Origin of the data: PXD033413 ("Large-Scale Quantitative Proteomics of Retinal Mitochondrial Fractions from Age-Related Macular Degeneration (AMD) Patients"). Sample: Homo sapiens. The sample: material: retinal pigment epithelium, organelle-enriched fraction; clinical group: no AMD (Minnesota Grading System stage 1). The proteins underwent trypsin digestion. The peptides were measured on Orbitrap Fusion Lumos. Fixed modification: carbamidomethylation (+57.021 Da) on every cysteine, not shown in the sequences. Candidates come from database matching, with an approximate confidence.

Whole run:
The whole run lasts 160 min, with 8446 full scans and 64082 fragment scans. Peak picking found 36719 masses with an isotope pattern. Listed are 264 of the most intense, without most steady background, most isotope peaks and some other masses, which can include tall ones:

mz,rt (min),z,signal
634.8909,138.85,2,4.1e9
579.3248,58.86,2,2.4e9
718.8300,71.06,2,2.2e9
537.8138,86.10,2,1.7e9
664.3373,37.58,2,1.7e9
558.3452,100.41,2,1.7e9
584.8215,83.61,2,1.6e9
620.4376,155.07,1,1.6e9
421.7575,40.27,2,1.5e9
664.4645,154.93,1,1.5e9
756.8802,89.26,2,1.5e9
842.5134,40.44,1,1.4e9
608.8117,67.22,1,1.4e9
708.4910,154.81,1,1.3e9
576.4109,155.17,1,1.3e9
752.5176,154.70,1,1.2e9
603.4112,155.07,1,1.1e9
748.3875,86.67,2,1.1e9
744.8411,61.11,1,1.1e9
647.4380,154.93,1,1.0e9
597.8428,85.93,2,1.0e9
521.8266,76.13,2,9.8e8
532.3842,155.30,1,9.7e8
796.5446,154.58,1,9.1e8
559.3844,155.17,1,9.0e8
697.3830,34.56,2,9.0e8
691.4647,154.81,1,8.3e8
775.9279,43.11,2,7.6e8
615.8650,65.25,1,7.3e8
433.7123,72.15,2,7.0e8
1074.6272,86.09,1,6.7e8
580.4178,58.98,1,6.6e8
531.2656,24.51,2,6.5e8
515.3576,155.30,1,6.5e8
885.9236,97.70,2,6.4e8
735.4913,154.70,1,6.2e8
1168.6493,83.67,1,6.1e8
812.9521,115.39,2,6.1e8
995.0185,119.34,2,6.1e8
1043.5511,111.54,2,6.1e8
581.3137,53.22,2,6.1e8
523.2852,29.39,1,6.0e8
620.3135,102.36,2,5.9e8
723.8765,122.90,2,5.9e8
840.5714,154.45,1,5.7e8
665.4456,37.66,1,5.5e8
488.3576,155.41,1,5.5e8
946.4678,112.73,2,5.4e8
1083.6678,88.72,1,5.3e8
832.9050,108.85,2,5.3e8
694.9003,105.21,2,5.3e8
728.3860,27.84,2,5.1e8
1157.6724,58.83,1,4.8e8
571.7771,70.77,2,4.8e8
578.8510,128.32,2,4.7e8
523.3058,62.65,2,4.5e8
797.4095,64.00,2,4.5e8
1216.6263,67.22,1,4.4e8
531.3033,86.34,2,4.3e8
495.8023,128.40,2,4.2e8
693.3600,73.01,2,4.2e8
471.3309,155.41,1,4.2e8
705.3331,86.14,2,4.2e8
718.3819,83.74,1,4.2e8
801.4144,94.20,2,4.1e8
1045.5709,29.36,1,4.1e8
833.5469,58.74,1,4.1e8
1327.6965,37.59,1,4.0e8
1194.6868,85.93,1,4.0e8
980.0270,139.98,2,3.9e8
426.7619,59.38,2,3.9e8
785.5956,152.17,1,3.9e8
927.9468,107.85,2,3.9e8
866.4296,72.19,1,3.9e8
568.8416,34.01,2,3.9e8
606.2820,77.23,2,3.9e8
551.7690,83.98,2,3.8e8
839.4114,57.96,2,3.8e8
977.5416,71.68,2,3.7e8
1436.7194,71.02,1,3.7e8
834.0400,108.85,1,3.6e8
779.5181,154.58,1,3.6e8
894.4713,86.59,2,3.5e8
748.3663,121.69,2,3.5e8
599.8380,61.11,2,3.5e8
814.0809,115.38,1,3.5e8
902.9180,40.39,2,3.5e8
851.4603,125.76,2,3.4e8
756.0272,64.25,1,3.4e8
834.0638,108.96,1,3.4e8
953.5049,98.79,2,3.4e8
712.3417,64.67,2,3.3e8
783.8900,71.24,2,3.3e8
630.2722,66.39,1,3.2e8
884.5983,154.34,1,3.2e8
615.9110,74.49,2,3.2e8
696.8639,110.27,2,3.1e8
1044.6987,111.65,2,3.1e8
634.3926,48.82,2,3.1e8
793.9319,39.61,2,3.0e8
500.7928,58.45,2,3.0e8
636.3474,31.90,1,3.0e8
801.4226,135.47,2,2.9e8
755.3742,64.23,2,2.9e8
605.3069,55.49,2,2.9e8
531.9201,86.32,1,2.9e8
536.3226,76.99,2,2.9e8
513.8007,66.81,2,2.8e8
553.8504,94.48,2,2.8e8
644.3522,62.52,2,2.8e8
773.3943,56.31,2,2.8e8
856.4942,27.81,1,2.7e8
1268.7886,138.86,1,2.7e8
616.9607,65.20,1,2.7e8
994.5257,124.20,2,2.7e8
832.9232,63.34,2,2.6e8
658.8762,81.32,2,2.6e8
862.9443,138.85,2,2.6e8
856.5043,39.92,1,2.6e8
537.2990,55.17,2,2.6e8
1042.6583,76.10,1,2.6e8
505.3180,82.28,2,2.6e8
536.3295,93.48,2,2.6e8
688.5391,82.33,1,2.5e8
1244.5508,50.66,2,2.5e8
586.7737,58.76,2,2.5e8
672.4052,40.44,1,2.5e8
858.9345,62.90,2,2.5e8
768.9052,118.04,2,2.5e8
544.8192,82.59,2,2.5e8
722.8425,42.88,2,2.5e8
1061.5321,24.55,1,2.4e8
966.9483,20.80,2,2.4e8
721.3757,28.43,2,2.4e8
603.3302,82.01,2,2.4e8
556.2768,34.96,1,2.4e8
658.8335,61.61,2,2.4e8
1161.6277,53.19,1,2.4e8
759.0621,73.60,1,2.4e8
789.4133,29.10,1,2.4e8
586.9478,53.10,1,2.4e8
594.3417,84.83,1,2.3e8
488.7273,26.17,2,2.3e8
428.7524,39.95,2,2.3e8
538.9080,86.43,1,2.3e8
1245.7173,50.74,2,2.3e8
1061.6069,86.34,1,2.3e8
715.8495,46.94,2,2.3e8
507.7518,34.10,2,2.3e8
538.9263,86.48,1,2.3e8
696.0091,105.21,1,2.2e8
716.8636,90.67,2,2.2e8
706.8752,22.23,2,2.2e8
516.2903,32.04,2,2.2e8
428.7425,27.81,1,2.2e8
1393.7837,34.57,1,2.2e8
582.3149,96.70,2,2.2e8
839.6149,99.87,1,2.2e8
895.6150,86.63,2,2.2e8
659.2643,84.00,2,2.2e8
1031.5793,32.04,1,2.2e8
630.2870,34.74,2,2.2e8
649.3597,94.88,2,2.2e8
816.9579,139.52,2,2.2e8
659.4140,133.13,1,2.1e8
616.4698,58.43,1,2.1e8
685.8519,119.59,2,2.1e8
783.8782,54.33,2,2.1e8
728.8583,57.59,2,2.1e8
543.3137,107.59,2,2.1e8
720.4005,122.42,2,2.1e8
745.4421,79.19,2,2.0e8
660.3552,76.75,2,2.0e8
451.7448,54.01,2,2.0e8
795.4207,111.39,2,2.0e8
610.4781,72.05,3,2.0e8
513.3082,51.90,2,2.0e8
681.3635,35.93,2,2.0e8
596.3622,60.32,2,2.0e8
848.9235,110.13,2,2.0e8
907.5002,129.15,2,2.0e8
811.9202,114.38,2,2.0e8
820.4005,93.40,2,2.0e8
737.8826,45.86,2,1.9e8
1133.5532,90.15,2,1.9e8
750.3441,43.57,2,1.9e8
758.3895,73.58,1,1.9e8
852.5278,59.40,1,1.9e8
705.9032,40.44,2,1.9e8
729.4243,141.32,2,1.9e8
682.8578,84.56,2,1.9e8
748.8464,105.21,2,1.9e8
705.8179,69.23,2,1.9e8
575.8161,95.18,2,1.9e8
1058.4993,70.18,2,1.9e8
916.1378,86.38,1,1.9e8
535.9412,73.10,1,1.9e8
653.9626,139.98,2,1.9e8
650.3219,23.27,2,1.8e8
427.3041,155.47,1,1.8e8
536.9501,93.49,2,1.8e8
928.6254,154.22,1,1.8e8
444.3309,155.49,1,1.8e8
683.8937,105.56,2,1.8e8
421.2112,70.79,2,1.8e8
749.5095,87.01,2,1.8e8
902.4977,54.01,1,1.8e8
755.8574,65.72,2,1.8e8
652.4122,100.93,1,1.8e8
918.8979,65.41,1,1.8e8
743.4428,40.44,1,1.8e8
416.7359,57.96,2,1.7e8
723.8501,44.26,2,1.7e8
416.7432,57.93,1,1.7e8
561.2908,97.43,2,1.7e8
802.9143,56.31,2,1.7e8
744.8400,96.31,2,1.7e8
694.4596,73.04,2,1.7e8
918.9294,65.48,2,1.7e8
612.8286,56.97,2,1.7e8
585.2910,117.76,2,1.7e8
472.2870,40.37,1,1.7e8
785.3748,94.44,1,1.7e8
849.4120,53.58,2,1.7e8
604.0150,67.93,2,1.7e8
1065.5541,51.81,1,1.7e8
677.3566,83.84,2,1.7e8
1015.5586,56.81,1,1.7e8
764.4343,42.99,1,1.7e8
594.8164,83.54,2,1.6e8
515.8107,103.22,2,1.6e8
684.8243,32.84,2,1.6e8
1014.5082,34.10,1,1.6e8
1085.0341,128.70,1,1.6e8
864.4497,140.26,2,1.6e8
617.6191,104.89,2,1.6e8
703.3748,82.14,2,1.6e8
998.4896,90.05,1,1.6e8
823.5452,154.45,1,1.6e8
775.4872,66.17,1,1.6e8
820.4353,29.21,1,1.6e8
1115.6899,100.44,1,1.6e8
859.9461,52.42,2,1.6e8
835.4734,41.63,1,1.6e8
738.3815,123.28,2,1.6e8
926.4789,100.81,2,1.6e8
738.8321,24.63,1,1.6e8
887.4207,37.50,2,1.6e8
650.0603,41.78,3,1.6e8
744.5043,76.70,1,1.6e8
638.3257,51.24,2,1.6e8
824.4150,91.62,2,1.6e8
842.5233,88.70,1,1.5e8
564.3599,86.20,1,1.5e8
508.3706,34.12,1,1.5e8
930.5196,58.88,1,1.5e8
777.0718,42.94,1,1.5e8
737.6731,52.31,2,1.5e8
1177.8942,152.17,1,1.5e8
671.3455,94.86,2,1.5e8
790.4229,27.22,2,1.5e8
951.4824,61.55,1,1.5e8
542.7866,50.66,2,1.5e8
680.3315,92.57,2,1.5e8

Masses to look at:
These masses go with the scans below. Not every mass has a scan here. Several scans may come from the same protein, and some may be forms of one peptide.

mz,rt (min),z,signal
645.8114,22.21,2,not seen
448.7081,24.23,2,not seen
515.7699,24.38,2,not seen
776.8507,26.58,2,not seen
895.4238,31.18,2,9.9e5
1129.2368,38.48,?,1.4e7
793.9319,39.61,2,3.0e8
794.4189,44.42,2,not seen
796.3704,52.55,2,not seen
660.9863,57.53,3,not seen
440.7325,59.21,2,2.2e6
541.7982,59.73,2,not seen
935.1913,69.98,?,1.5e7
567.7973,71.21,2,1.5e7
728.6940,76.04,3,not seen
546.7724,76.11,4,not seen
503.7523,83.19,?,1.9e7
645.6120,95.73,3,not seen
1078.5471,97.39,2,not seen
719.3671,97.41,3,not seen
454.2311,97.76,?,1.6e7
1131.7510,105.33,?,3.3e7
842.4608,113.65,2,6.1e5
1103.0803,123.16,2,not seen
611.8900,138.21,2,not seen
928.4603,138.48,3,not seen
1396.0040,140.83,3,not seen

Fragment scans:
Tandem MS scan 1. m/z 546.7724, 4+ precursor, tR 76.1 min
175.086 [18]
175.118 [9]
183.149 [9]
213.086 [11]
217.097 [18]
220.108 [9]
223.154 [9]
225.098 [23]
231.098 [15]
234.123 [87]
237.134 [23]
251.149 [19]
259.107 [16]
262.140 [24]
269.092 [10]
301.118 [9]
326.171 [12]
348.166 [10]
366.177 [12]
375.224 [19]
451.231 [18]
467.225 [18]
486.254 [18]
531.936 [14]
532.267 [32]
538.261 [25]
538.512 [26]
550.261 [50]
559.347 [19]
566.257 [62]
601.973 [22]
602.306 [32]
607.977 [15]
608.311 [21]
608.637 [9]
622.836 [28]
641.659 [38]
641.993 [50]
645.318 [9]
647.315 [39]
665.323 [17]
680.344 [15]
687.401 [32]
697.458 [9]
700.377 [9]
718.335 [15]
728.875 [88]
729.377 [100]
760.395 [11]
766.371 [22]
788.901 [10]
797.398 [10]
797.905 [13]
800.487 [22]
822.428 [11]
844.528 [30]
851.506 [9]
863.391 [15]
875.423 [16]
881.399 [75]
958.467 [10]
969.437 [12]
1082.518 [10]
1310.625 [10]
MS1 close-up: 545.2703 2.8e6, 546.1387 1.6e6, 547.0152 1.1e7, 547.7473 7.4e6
Best match: NFTEVHPDYGSHIQALLDK - 99%
Source protein: Catalase (CAT, P04040)
Marked peaks:
729.377  y13(2+) M+1
728.875  y13(2+)
234.123  a2
566.257  b15(3+)
641.993  b17(3+) M+1
641.659  b17(3+)
687.401  y6
622.836  y11(2+)
262.140  y2
800.487  y7
608.311  y16(3+) M+1
559.347  y5
375.224  y3
486.254  y13(3+)
467.225  int. TEVH
607.977  y16(3+)
680.344  y12(2+)
531.936  y14(3+)
797.905  y14(2+) M+1
366.177  int. EVH
788.901  y14-NH3(2+)
348.166  int. EVH-H2O
797.398  y14(2+)

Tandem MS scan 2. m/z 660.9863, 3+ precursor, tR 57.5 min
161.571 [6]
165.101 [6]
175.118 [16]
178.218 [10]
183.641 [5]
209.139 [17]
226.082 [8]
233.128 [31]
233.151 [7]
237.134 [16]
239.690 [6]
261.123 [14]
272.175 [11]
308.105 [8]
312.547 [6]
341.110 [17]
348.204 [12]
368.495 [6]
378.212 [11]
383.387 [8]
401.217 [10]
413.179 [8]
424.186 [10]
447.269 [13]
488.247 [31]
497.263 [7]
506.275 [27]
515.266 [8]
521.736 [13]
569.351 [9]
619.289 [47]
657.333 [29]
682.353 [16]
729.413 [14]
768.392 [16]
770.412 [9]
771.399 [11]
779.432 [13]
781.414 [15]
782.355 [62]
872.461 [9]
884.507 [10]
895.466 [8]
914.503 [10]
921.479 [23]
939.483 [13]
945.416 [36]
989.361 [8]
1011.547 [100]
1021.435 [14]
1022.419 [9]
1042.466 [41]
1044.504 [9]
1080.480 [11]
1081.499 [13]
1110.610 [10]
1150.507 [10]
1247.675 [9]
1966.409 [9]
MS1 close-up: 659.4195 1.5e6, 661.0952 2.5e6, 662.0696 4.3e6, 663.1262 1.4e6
Best match: TTAAHSLVGTPYYMSPER - 99%
Source protein: Serine/threonine-protein kinase Nek7 (NEK7, Q8TDX7) (or a close relative)
Marked peaks:
782.355  y6
619.289  y5
1042.466  y8
945.416  y7
488.247  y4
921.479  b10-H2O
175.118  y1
682.353  b7
781.414  b8
939.483  b10
521.736  y8(2+)
401.217  y3
424.186  int. PYY
Probable second peptide in the scan: ENDMSPSNNVVPIHVPPTTENKPK, 4+, precursor 661.83. Ions: b9 989.361, y9 1011.547, y10 1110.610, y11 1247.675

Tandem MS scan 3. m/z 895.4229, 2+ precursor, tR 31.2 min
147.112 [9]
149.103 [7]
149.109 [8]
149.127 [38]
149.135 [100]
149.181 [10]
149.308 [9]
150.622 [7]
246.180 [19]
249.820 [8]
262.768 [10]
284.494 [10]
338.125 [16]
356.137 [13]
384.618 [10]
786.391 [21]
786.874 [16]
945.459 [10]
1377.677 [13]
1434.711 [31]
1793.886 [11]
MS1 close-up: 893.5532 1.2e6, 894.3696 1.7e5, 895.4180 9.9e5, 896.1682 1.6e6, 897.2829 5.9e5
Best match: MSHGGPFTEEKVEDVK - 90%
Source protein: Solute carrier family 15 member 4 (SLC15A4, Q8N697)
Marked peaks:
1434.711  y13
786.391  y14(2+)
246.180  y2
338.125  b3-H2O
1377.677  y12
356.137  b3
147.112  y1

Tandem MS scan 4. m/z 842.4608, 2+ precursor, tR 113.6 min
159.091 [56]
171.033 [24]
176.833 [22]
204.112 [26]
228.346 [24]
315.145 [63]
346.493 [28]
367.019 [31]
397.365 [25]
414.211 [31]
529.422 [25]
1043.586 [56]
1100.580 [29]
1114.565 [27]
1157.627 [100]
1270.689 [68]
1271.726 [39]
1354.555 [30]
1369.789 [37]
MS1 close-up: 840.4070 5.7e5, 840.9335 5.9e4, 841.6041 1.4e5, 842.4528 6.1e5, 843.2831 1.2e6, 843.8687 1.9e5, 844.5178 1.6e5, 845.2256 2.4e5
Best match: WQVLGGPVSGLSIGTGR - 90%
Source protein: Melanocyte protein PMEL (PMEL, P40967)
Marked peaks:
1157.627  y13
1270.689  y14
315.145  b2
159.091  immonium W
1043.586  y11
1369.789  y15
414.211  b3

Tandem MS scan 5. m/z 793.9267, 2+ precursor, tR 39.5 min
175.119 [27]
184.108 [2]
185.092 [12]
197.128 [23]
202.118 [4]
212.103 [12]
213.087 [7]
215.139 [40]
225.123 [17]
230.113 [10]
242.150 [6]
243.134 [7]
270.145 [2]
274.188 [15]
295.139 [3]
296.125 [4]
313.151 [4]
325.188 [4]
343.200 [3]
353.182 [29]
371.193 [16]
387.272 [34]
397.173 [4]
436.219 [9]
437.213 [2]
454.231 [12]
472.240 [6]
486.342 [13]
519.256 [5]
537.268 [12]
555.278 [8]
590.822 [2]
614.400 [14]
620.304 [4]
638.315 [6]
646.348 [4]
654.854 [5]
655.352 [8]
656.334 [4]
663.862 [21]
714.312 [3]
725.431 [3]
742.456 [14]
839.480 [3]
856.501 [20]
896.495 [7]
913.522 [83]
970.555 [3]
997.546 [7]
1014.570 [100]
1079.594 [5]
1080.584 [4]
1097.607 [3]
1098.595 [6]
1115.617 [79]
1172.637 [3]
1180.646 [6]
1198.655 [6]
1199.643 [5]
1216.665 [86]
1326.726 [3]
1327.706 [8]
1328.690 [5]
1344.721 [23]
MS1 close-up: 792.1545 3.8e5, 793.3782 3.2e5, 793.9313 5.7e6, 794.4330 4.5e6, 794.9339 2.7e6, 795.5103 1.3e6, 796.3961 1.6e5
Best match: EIQTTTGNQQVLVR - 99%
Source protein: Retinol dehydrogenase 11 (RDH11, Q8TC12)
Marked peaks:
1014.570  y9
1216.665  y11
913.522  y8
1115.617  y10
215.139  a2
387.272  y3
353.182  b3-H2O
175.119  y1
1344.721  y12
663.862  y12-H2O(2+)
856.501  y7
225.123  b2-H2O
371.193  b3
274.188  y2
614.400  y5
742.456  y6
486.342  y4
212.103  int. QT-H2O
454.231  b4-H2O
230.113  int. QT
1327.706  y12-NH3
555.278  b5-H2O
243.134  b2
896.495  y8-NH3
997.546  y9-NH3
242.150  int. IQ
472.240  b4
1098.595  y10-NH3
1198.655  y11-H2O
1199.643  y11-NH3
202.118  int. QT-CO
1097.607  y10-H2O
839.480  y7-NH3
725.431  y6-NH3
343.200  a3

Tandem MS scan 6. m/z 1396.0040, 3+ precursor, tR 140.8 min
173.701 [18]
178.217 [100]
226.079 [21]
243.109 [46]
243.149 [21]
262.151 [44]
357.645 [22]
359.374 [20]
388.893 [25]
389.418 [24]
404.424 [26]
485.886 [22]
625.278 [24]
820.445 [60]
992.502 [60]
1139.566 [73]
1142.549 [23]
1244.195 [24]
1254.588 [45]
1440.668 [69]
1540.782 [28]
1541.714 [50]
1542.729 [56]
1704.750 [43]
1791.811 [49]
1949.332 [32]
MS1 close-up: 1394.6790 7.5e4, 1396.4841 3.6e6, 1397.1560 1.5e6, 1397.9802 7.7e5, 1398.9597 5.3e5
Best match: NQPLTFALQLHDPSGYLAEADLSYTWDFGDSSGTLISR - 60%
Source protein: Melanocyte protein PMEL (PMEL, P40967), if the peptide is right
Marked peaks:
1139.566  y11
1440.668  y13
992.502  y10
820.445  y8
1542.729  y14 M+1
1541.714  y14
1791.811  y16
243.109  b2
1254.588  y12
262.151  y2
226.079  b2-NH3

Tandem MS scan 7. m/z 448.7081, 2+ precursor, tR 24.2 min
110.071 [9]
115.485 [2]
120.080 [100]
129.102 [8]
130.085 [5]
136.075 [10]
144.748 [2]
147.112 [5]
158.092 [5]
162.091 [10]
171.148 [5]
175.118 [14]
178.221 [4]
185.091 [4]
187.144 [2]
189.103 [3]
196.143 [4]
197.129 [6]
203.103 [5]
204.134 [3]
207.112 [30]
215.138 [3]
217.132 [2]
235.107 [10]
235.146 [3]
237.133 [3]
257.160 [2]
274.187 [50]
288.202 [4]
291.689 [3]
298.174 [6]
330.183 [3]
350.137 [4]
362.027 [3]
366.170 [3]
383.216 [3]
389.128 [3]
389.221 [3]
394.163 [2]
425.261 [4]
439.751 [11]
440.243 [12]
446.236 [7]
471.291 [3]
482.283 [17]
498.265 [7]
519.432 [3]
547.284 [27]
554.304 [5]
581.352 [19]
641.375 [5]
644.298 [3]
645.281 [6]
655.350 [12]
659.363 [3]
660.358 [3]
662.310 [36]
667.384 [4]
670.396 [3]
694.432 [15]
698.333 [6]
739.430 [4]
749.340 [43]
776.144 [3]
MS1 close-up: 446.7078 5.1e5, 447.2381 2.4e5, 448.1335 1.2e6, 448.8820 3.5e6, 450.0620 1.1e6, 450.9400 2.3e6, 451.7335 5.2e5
Best match: FSDTGDVR - 99%
Source protein: VPS10 domain-containing receptor SorCS2 (SORCS2, Q96PQ0)
Marked peaks:
120.080  immonium F
274.187  y2
749.340  y7
662.310  y6
207.112  a2
547.284  y5
175.118  y1
235.107  b2
446.236  y4
645.281  y6-NH3
158.092  y1-NH3
350.137  b3
644.298  y6-H2O
366.170  y7-H2O(2+)
389.128  int. DTGD
257.160  y2-NH3

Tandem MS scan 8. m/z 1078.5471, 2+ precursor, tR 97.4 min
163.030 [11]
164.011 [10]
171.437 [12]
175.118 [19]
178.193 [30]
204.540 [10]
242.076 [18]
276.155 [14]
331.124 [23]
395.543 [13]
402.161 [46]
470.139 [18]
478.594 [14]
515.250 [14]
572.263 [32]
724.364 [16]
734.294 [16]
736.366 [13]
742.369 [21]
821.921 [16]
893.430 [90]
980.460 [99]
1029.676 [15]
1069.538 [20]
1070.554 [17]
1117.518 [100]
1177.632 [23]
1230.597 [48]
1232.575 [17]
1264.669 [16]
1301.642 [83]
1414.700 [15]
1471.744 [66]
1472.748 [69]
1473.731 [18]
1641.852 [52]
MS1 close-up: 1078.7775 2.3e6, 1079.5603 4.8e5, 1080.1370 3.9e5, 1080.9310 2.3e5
Best match: DSGAALGLGIALHSPCYAQVR - 99%
Source protein: Glucose-6-phosphatase 3 (G6PC3, Q9BUM1)
Marked peaks:
1117.518  y9
980.460  y8
893.430  y7
1301.642  y11
1472.748  y13 M+1
1471.744  y13
1641.852  y15
1230.597  y10
402.161  b5
572.263  b7
331.124  b4
742.369  b9
1069.538  p-H2O(2+)
175.118  y1
242.076  b3-H2O
724.364  b9-H2O
515.250  b6
736.366  y13(2+)

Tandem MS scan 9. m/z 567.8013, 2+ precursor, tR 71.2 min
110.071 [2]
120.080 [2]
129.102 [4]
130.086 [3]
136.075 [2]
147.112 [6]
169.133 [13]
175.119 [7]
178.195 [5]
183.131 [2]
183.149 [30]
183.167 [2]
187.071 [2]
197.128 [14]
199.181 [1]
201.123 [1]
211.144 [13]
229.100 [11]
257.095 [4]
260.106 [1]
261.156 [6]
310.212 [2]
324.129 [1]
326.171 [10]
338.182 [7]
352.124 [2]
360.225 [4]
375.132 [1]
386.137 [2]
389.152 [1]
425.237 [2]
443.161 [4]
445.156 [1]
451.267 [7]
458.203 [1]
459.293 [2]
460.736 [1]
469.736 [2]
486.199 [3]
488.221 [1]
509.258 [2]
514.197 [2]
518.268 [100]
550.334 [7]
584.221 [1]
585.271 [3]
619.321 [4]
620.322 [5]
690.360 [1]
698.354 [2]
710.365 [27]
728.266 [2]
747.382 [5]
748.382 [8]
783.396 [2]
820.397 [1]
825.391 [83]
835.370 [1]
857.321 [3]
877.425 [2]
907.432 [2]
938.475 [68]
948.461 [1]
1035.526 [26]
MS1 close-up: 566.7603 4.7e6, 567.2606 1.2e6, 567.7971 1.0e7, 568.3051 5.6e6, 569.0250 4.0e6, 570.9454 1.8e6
Best match: VPLDCVLYR - 99%
Source protein: Melanocyte protein PMEL (PMEL, P40967)
Marked peaks:
518.268  y8(2+)
825.391  y6
938.475  y7
183.149  int. PL-CO
710.365  y5
1035.526  y8
197.128  b2
169.133  a2
211.144  int. PL
326.171  int. PLD
451.267  y3
175.119  y1
338.182  y2
550.334  y4
585.271  b5
486.199  int. PLDC
698.354  int. PLDCVL
509.258  y8-H2O(2+)
136.075  immonium Y
425.237  b4
469.736  y7(2+)
310.212  b3
375.132  int. DCV
260.106  int. CV
460.736  y7-H2O(2+)

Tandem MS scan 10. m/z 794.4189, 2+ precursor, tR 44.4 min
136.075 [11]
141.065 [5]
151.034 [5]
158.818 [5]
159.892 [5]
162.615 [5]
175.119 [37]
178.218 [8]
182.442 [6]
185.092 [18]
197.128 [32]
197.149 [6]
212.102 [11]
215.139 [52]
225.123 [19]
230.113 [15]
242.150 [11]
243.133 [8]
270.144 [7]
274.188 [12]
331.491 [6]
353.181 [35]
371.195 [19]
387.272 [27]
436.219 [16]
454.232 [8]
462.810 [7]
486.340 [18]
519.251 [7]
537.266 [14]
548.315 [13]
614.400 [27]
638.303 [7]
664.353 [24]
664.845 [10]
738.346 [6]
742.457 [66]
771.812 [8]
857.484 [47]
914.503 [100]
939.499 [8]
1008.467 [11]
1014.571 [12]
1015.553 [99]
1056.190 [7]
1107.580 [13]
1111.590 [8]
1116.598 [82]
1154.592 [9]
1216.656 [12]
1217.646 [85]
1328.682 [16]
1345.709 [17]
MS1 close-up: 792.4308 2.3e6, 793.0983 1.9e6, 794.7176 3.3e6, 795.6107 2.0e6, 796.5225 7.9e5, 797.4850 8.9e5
Against scan 5, the neutral mass is about 0.98 Da heavier. Recurring here: that scan's b2, b3, y1, y2, y3, y4, y5 and y6. Shifted by that mass: that scan's y7 to 857.484, y8 to 914.503, y9 to 1015.553, y10 to 1116.598, y11 to 1217.646.
Best match: EIQTTTGN(deam)QQVLVR - 98%
Source protein: Retinol dehydrogenase 11 (RDH11, Q8TC12)
Marked peaks:
914.503  y8
1015.553  y9
1217.646  y11
1116.598  y10
742.457  y6
215.139  a2
857.484  y7
175.119  y1
353.181  b3-H2O
614.400  y5
387.272  y3
664.353  y12-H2O(2+)
225.123  b2-H2O
371.195  b3
486.340  y4
1345.709  y12
1328.682  y12-NH3
230.113  int. QT
274.188  y2
212.102  int. QT-H2O
242.150  int. IQ
664.845  y12-NH3(2+)
454.232  b4-H2O
243.133  b2

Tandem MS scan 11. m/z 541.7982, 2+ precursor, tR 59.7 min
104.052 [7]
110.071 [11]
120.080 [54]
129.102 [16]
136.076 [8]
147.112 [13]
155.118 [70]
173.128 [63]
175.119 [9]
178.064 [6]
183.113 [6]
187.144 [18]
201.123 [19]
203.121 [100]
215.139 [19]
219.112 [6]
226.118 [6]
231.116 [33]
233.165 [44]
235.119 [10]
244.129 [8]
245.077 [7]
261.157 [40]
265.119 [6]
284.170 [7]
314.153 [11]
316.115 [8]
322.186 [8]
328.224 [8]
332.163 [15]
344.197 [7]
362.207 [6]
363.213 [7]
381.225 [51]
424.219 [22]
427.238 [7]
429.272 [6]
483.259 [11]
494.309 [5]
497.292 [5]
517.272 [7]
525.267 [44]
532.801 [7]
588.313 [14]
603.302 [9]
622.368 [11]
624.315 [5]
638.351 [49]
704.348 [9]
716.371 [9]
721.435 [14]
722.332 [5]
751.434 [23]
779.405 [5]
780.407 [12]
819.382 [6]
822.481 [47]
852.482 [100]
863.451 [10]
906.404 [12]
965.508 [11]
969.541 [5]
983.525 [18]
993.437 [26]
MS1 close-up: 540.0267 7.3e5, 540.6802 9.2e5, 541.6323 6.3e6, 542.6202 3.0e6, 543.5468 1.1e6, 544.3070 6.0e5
Best match: VMTLITYNK - 99%
Source protein: VPS10 domain-containing receptor SorCS2 (SORCS2, Q96PQ0)
Marked peaks:
203.121  a2
852.482  y7
638.351  y5
525.267  y4
261.157  y2
231.116  b2
751.434  y6
424.219  y3
215.139  int. TL
187.144  int. TL-CO
983.525  y8
129.102  y1-H2O
332.163  b3
147.112  y1
483.259  y8-H2O(2+)
965.508  y8-H2O
314.153  b3-H2O
328.224  int. TLI
136.076  immonium Y
244.129  y2-NH3
427.238  b4-H2O
104.052  immonium M
265.119  int. TY
429.272  int. TLIT
Probable second peptide in the scan: LFTVQIPHK, 2+, precursor 541.82. Ions: y2 284.170, b3 362.207, y3 381.225, y4 494.309, y5 622.368, y6 721.435, y7 822.481

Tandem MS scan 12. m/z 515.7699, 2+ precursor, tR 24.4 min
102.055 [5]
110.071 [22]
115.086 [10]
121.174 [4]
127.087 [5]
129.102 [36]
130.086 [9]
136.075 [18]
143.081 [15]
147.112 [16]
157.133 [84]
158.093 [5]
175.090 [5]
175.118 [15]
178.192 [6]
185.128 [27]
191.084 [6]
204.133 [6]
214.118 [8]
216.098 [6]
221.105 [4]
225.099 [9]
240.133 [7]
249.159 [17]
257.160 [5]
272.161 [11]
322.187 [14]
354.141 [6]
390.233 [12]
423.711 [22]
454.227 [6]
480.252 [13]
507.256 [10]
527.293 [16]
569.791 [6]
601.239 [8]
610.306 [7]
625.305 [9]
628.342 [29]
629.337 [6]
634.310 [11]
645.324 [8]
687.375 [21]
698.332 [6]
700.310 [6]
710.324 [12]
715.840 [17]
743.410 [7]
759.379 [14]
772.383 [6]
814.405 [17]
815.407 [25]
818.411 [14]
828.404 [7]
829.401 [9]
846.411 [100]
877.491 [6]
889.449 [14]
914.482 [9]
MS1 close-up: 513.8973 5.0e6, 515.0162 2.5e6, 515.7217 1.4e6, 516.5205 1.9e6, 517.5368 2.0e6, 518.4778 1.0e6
Best match: ALSMTHGSVK - 99%
Source protein: Sodium-dependent phosphate transporter 2 (SLC20A2, Q08357)
Marked peaks:
846.411  y8
157.133  a2
129.102  y1-H2O
628.342  y6
185.128  b2
110.071  immonium H
423.711  y8(2+)
527.293  y5
147.112  y1
759.379  y7
480.252  y9(2+)
390.233  y4
272.161  b3
507.256  p-NH3(2+)
130.086  y1-NH3
828.404  y8-H2O
698.332  b7

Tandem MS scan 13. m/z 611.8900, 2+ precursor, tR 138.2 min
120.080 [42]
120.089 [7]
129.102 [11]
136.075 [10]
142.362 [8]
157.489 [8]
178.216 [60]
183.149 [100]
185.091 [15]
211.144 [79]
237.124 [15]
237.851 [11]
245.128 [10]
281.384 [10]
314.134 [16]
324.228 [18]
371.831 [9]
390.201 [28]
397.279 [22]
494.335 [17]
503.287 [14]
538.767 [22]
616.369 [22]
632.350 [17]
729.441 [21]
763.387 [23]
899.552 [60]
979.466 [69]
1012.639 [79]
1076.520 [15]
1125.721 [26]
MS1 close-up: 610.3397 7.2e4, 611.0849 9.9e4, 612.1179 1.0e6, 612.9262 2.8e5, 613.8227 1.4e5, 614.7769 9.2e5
Best match: PLLGLILLNEK - 99%
Source protein: Exportin-7 (XPO7, Q9UIA9) (or a close relative)
Marked peaks:
183.149  a2
211.144  b2
1012.639  y9
899.552  y8
390.201  y3
1125.721  y10
616.369  y5
397.279  int. LLGL
729.441  y6
324.228  b3
494.335  b5
503.287  y4
129.102  y1-H2O

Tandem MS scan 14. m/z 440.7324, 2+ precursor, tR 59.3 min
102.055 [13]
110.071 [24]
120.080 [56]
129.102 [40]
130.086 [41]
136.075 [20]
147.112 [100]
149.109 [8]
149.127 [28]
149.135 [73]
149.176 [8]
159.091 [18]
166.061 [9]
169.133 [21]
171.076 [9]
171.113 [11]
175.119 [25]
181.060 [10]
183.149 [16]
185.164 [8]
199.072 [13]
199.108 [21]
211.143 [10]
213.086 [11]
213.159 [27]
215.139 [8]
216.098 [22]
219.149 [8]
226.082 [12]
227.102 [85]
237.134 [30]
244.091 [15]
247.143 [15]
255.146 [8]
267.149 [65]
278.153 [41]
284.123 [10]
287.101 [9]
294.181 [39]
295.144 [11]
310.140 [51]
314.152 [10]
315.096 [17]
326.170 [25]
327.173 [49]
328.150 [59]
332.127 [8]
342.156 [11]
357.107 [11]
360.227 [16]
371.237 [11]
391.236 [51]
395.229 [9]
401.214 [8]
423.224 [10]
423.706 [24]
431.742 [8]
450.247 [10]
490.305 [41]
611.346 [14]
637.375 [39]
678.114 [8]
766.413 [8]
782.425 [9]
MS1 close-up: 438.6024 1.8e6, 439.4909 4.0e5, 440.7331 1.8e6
Best match: NEFVLMK - 99%
Source protein: VPS10 domain-containing receptor SorCS2 (SORCS2, Q96PQ0)
Marked peaks:
147.112  y1
120.080  immonium F
391.236  y3
130.086  y1-NH3
490.305  y4
278.153  y2
129.102  y1-H2O
637.375  y5
216.098  a2
360.227  int. FVL
244.091  b2
102.055  immonium E
226.082  b2-H2O
766.413  y6

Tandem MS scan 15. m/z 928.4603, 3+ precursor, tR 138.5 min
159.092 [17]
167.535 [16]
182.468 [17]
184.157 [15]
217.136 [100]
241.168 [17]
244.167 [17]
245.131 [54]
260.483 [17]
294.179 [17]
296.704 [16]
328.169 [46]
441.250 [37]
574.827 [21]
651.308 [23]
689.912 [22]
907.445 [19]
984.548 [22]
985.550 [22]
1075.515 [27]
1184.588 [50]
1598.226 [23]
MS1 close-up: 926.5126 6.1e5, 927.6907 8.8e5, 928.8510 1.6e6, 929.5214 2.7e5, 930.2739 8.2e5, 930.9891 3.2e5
Best match: MLTAPFAGPIDHGSLTVQDDYIFFK - 60%
Source protein: VPS10 domain-containing receptor SorCS2 (SORCS2, Q96PQ0), if the peptide is right
Marked peaks:
217.136  a2
245.131  b2
328.169  b3-H2O
441.250  y3
1075.515  y8
294.179  y2

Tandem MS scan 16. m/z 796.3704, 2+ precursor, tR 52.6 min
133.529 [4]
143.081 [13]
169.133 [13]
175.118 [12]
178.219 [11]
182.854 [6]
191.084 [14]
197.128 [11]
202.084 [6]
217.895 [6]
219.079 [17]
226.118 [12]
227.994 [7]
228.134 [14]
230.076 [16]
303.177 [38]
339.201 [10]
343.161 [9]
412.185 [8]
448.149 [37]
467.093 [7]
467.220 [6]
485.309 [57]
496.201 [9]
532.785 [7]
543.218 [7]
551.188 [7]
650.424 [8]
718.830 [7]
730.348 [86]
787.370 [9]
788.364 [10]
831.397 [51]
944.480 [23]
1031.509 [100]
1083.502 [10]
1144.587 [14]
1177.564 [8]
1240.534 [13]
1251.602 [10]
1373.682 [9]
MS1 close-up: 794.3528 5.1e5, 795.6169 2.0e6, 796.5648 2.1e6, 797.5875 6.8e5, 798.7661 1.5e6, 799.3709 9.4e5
Best match: SMNDISLTPNTDQR - 99%
Source protein: Electrogenic sodium bicarbonate cotransporter 4 (SLC4A5, Q9BY07)
Marked peaks:
1031.509  y9
730.348  y6
831.397  y7
303.177  y2
448.149  b4
944.480  y8
219.079  b2
230.076  int. ND
1144.587  y10
191.084  a2
175.118  y1
1373.682  y12
343.161  int. NDI
787.370  p-H2O(2+)
543.218  b5-H2O
202.084  int. ND-CO

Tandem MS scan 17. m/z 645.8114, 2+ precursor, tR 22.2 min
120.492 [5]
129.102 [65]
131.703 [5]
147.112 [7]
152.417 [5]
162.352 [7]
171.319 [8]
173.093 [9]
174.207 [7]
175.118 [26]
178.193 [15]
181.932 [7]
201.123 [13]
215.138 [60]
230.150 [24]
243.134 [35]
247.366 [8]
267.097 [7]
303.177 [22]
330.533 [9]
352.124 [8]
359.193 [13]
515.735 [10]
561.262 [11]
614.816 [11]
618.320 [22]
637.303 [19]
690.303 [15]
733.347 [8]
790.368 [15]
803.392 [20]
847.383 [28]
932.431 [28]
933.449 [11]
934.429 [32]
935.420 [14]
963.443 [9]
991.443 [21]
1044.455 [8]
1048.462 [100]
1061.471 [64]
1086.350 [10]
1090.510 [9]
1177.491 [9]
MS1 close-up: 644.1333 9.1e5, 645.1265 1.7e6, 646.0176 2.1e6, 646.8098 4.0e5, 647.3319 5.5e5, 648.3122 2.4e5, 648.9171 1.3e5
Best match: TKEELEEEQR - 99%
Source protein: Matrix-remodeling-associated protein 7 (MXRA7, P84157)
Marked peaks:
1061.471  y8
932.431  y7
175.118  y1
230.150  b2
303.177  y2
803.392  y6
637.303  p-NH3(2+)
690.303  y5
359.193  b3
561.262  y4
1044.455  y8-NH3

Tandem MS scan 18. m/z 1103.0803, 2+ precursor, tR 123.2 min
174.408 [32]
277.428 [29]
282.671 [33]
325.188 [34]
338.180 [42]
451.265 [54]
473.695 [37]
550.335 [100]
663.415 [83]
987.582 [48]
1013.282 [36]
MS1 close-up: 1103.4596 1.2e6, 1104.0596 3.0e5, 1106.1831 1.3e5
Best match: ISHLVLPVQPVSSIEEQGCL - 90%
Source protein: Torsin-1A-interacting protein 2 (TOR1AIP2, Q8NFQ8)
Marked peaks:
550.335  b5
663.415  b6
451.265  b4
987.582  b9
338.180  b3
325.188  int. PVQ

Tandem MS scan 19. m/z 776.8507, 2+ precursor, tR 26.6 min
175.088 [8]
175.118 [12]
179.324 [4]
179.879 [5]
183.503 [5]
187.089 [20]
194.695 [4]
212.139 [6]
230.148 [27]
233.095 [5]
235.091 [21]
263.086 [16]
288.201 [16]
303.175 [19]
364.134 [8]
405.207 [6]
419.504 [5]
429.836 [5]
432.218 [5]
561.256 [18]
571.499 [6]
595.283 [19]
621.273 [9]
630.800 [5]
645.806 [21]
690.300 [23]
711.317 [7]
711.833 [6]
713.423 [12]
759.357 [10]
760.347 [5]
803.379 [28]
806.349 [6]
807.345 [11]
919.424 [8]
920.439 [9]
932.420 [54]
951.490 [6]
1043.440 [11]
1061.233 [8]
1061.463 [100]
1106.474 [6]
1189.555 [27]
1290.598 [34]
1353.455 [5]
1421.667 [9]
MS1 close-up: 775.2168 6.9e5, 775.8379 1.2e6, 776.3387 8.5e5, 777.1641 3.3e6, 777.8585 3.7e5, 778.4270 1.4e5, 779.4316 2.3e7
Relative to scan 17, this peptide measures about 262.08 Da heavier. The peaks in common include that scan's y1, y2, y4, y5, y6, y7 and y8. Moved by the same mass: scan 17's b3 to 621.273 (b5 here).
Best match: MMTKEELEEEQR - 99%
Source protein: Matrix-remodeling-associated protein 7 (MXRA7, P84157)
Marked peaks:
1061.463  y8
932.420  y7
1290.598  y10
803.379  y6
230.148  int. TK
1189.555  y9
690.300  y5
645.806  y10(2+)
235.091  a2
595.283  y9(2+)
303.175  y2
561.256  y4
263.086  b2
175.118  y1
1043.440  y8-H2O
621.273  b5
1421.667  y11
364.134  b3
711.317  y11(2+)
212.139  int. TK-H2O
233.095  int. MT
432.218  y3

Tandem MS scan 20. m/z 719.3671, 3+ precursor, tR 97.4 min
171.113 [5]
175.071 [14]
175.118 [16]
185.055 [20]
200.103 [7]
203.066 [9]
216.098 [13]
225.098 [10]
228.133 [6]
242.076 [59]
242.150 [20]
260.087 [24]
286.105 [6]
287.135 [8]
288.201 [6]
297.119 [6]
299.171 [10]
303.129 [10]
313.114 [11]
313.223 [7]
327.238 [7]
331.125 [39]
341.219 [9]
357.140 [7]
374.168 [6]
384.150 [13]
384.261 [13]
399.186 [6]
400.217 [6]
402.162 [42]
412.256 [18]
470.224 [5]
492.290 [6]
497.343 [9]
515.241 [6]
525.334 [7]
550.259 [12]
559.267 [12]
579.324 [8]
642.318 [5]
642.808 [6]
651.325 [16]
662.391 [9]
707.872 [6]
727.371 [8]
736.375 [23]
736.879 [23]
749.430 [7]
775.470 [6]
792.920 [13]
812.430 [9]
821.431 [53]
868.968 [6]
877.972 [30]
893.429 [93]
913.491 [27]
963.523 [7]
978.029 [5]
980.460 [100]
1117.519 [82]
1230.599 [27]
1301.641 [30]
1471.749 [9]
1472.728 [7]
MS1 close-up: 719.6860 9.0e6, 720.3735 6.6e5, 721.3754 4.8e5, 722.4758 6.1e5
The same neutral mass as scan 8, at another charge and at about the same time. Recurring here: that scan's y1, y7, y8, y9, y10, y11, y13 and y13(2+).
Best match: DSGAALGLGIALHSPCYAQVR - 99%
Source protein: Glucose-6-phosphatase 3 (G6PC3, Q9BUM1)
Marked peaks:
980.460  y8
893.429  y7
1117.519  y9
242.076  b3-H2O
821.431  y15(2+)
402.162  b5
331.125  b4
1301.641  y11
877.972  y16(2+)
1230.599  y10
913.491  y17(2+)
260.087  b3
736.879  y13(2+) M+1
736.375  y13(2+)
242.150  int. ALG
185.055  b2-H2O
651.325  y11(2+)
175.118  y1
175.071  a2
384.150  b5-H2O
216.098  int. SGA
792.920  y14(2+)
559.267  y9(2+)
550.259  y9-H2O(2+)
313.114  b4-H2O
225.098  int. HS
299.171  int. AQV
303.129  a4
341.219  int. LGLG
203.066  b2
812.430  y15-H2O(2+)
1471.749  y13
727.371  y13-H2O(2+)
287.135  int. SGAA
200.103  int. AQ
374.168  a5
515.241  b6
642.808  y11-NH3(2+)
228.133  int. QV
868.968  y16-H2O(2+)
707.872  y12(2+)
642.318  y11-H2O(2+)
171.113  int. LG

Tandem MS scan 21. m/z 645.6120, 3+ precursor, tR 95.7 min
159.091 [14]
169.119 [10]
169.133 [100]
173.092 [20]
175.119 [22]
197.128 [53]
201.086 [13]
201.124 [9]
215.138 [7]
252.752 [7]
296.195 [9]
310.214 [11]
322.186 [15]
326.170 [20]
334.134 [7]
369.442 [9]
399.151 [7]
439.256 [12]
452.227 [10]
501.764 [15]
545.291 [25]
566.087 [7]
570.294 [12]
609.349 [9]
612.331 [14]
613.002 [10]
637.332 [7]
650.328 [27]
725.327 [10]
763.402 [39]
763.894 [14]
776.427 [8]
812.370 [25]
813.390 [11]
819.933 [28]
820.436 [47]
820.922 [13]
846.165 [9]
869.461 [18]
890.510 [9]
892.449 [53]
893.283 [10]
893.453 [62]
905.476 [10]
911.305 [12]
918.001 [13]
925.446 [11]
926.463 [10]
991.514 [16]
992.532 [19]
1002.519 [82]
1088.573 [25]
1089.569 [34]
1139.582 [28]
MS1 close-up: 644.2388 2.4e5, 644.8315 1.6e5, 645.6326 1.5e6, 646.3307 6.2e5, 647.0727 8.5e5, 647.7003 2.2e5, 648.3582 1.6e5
Best match: FECSEEEVLSCLYNR - 90%
Source protein: 5'-AMP-activated protein kinase catalytic subunit alpha-1 (PRKAA1, Q13131)
Marked peaks:
812.370  y6
175.119  y1
911.305  b7
925.446  y7
725.327  y5
893.283  b7-H2O
452.227  y3
Probable second peptide in the scan: VPVLSWIHPESQATITR, 3+, precursor 645.35. Ions: b2 197.128, b3 296.195, y7 776.427, y9 1002.519, y10 1139.582

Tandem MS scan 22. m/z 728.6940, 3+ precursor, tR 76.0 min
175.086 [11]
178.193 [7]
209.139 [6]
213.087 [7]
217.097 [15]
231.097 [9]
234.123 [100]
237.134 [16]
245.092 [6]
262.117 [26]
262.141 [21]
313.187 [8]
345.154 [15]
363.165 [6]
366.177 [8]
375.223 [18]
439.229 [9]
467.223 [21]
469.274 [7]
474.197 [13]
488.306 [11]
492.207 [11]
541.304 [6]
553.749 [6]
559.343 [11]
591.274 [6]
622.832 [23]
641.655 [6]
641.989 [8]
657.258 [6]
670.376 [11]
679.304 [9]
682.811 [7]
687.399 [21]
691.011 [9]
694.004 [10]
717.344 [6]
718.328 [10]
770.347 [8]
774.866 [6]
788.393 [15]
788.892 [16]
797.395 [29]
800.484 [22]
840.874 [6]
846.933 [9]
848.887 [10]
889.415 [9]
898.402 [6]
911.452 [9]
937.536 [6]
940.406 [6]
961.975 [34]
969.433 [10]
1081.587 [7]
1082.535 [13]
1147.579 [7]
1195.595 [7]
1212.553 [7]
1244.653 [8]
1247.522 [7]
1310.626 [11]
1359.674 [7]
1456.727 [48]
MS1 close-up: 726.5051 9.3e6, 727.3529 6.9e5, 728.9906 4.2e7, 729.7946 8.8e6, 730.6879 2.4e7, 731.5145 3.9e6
The same neutral mass as scan 1, in a different charge state and at about the same time. The peaks in common include scan 1's y2, y3, y5, y6, y7, y11(2+) and y14(2+).
Best match: NFTEVHPDYGSHIQALLDK - 99%
Source protein: Catalase (CAT, P04040)
Marked peaks:
234.123  a2
1456.727  y13
961.975  b17(2+)
797.395  y14(2+)
262.117  b2
622.832  y11(2+)
800.484  y7
262.141  y2
687.399  y6
467.223  int. TEVH
375.223  y3
788.892  y14-NH3(2+)
237.134  int. VH
788.393  y14-H2O(2+)
345.154  b3-H2O
474.197  b4-H2O
492.207  b4
559.343  y5
670.376  y6-NH3
488.306  y4
848.887  b15(2+)
231.097  int. TE
846.933  y15(2+)
911.452  y16(2+)
313.187  int. IQA
366.177  int. EVH
1244.653  y11
641.989  y17(3+) M+1
1081.587  y10
469.274  y8(2+)
1359.674  y12
1247.522  b11
213.087  int. PD
245.092  b2-NH3
657.258  int. PDYGSH
940.406  b8
937.536  y8
363.165  b3
541.304  y10(2+)
591.274  b5
641.655  y17(3+)
209.139  int. VH-CO

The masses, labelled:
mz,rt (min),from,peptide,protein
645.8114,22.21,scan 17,TKEELEEEQR,MXRA7
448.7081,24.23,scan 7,FSDTGDVR,SORCS2
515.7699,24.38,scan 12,ALSMTHGSVK,SLC20A2
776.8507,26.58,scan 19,MMTKEELEEEQR,MXRA7
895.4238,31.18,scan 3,MSHGGPFTEEKVEDVK,SLC15A4
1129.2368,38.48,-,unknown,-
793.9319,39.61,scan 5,EIQTTTGNQQVLVR,RDH11
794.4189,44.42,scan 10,EIQTTTGN(deam)QQVLVR,RDH11
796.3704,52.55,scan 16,SMNDISLTPNTDQR,SLC4A5
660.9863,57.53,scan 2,TTAAHSLVGTPYYMSPER,NEK7 (or a close relative)
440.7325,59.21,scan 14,NEFVLMK,SORCS2
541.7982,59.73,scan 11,VMTLITYNK,SORCS2
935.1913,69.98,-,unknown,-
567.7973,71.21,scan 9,VPLDCVLYR,PMEL
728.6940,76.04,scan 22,NFTEVHPDYGSHIQALLDK,CAT
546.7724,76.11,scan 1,NFTEVHPDYGSHIQALLDK,CAT
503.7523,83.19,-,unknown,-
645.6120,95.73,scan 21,FECSEEEVLSCLYNR,PRKAA1
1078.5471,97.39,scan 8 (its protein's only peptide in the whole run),DSGAALGLGIALHSPCYAQVR,G6PC3 (rests on one peptide)
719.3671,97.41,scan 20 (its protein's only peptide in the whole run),DSGAALGLGIALHSPCYAQVR,G6PC3 (rests on one peptide)
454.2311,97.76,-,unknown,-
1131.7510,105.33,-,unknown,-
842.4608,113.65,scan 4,WQVLGGPVSGLSIGTGR,PMEL
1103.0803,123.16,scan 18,ISHLVLPVQPVSSIEEQGCL,TOR1AIP2
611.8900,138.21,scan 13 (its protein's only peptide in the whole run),PLLGLILLNEK,XPO7 (or a close relative) (rests on one peptide)
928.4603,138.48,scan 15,MLTAPFAGPIDHGSLTVQDDYIFFK (uncertain),"SORCS2, if the peptide is right"
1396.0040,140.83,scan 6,NQPLTFALQLHDPSGYLAEADLSYTWDFGDSSGTLISR (uncertain),"PMEL, if the peptide is right"

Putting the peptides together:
- Scans 4 and 9: 2 peptides of Melanocyte protein PMEL (PMEL, P40967). These scans cover residues 160-176 and 471-479 of its 661 residues. Scan 6 may belong here too.
- Scans 7, 11 and 14: 3 peptides of VPS10 domain-containing receptor SorCS2 (SORCS2, Q96PQ0). These scans cover residues 373-379, 465-473 and 928-935 of its 1159 residues. Scan 15 may belong here too.
- Scans 17 and 19: 2 peptides of Matrix-remodeling-associated protein 7 (MXRA7, P84157). These scans cover residues 156-167 of its 204 residues.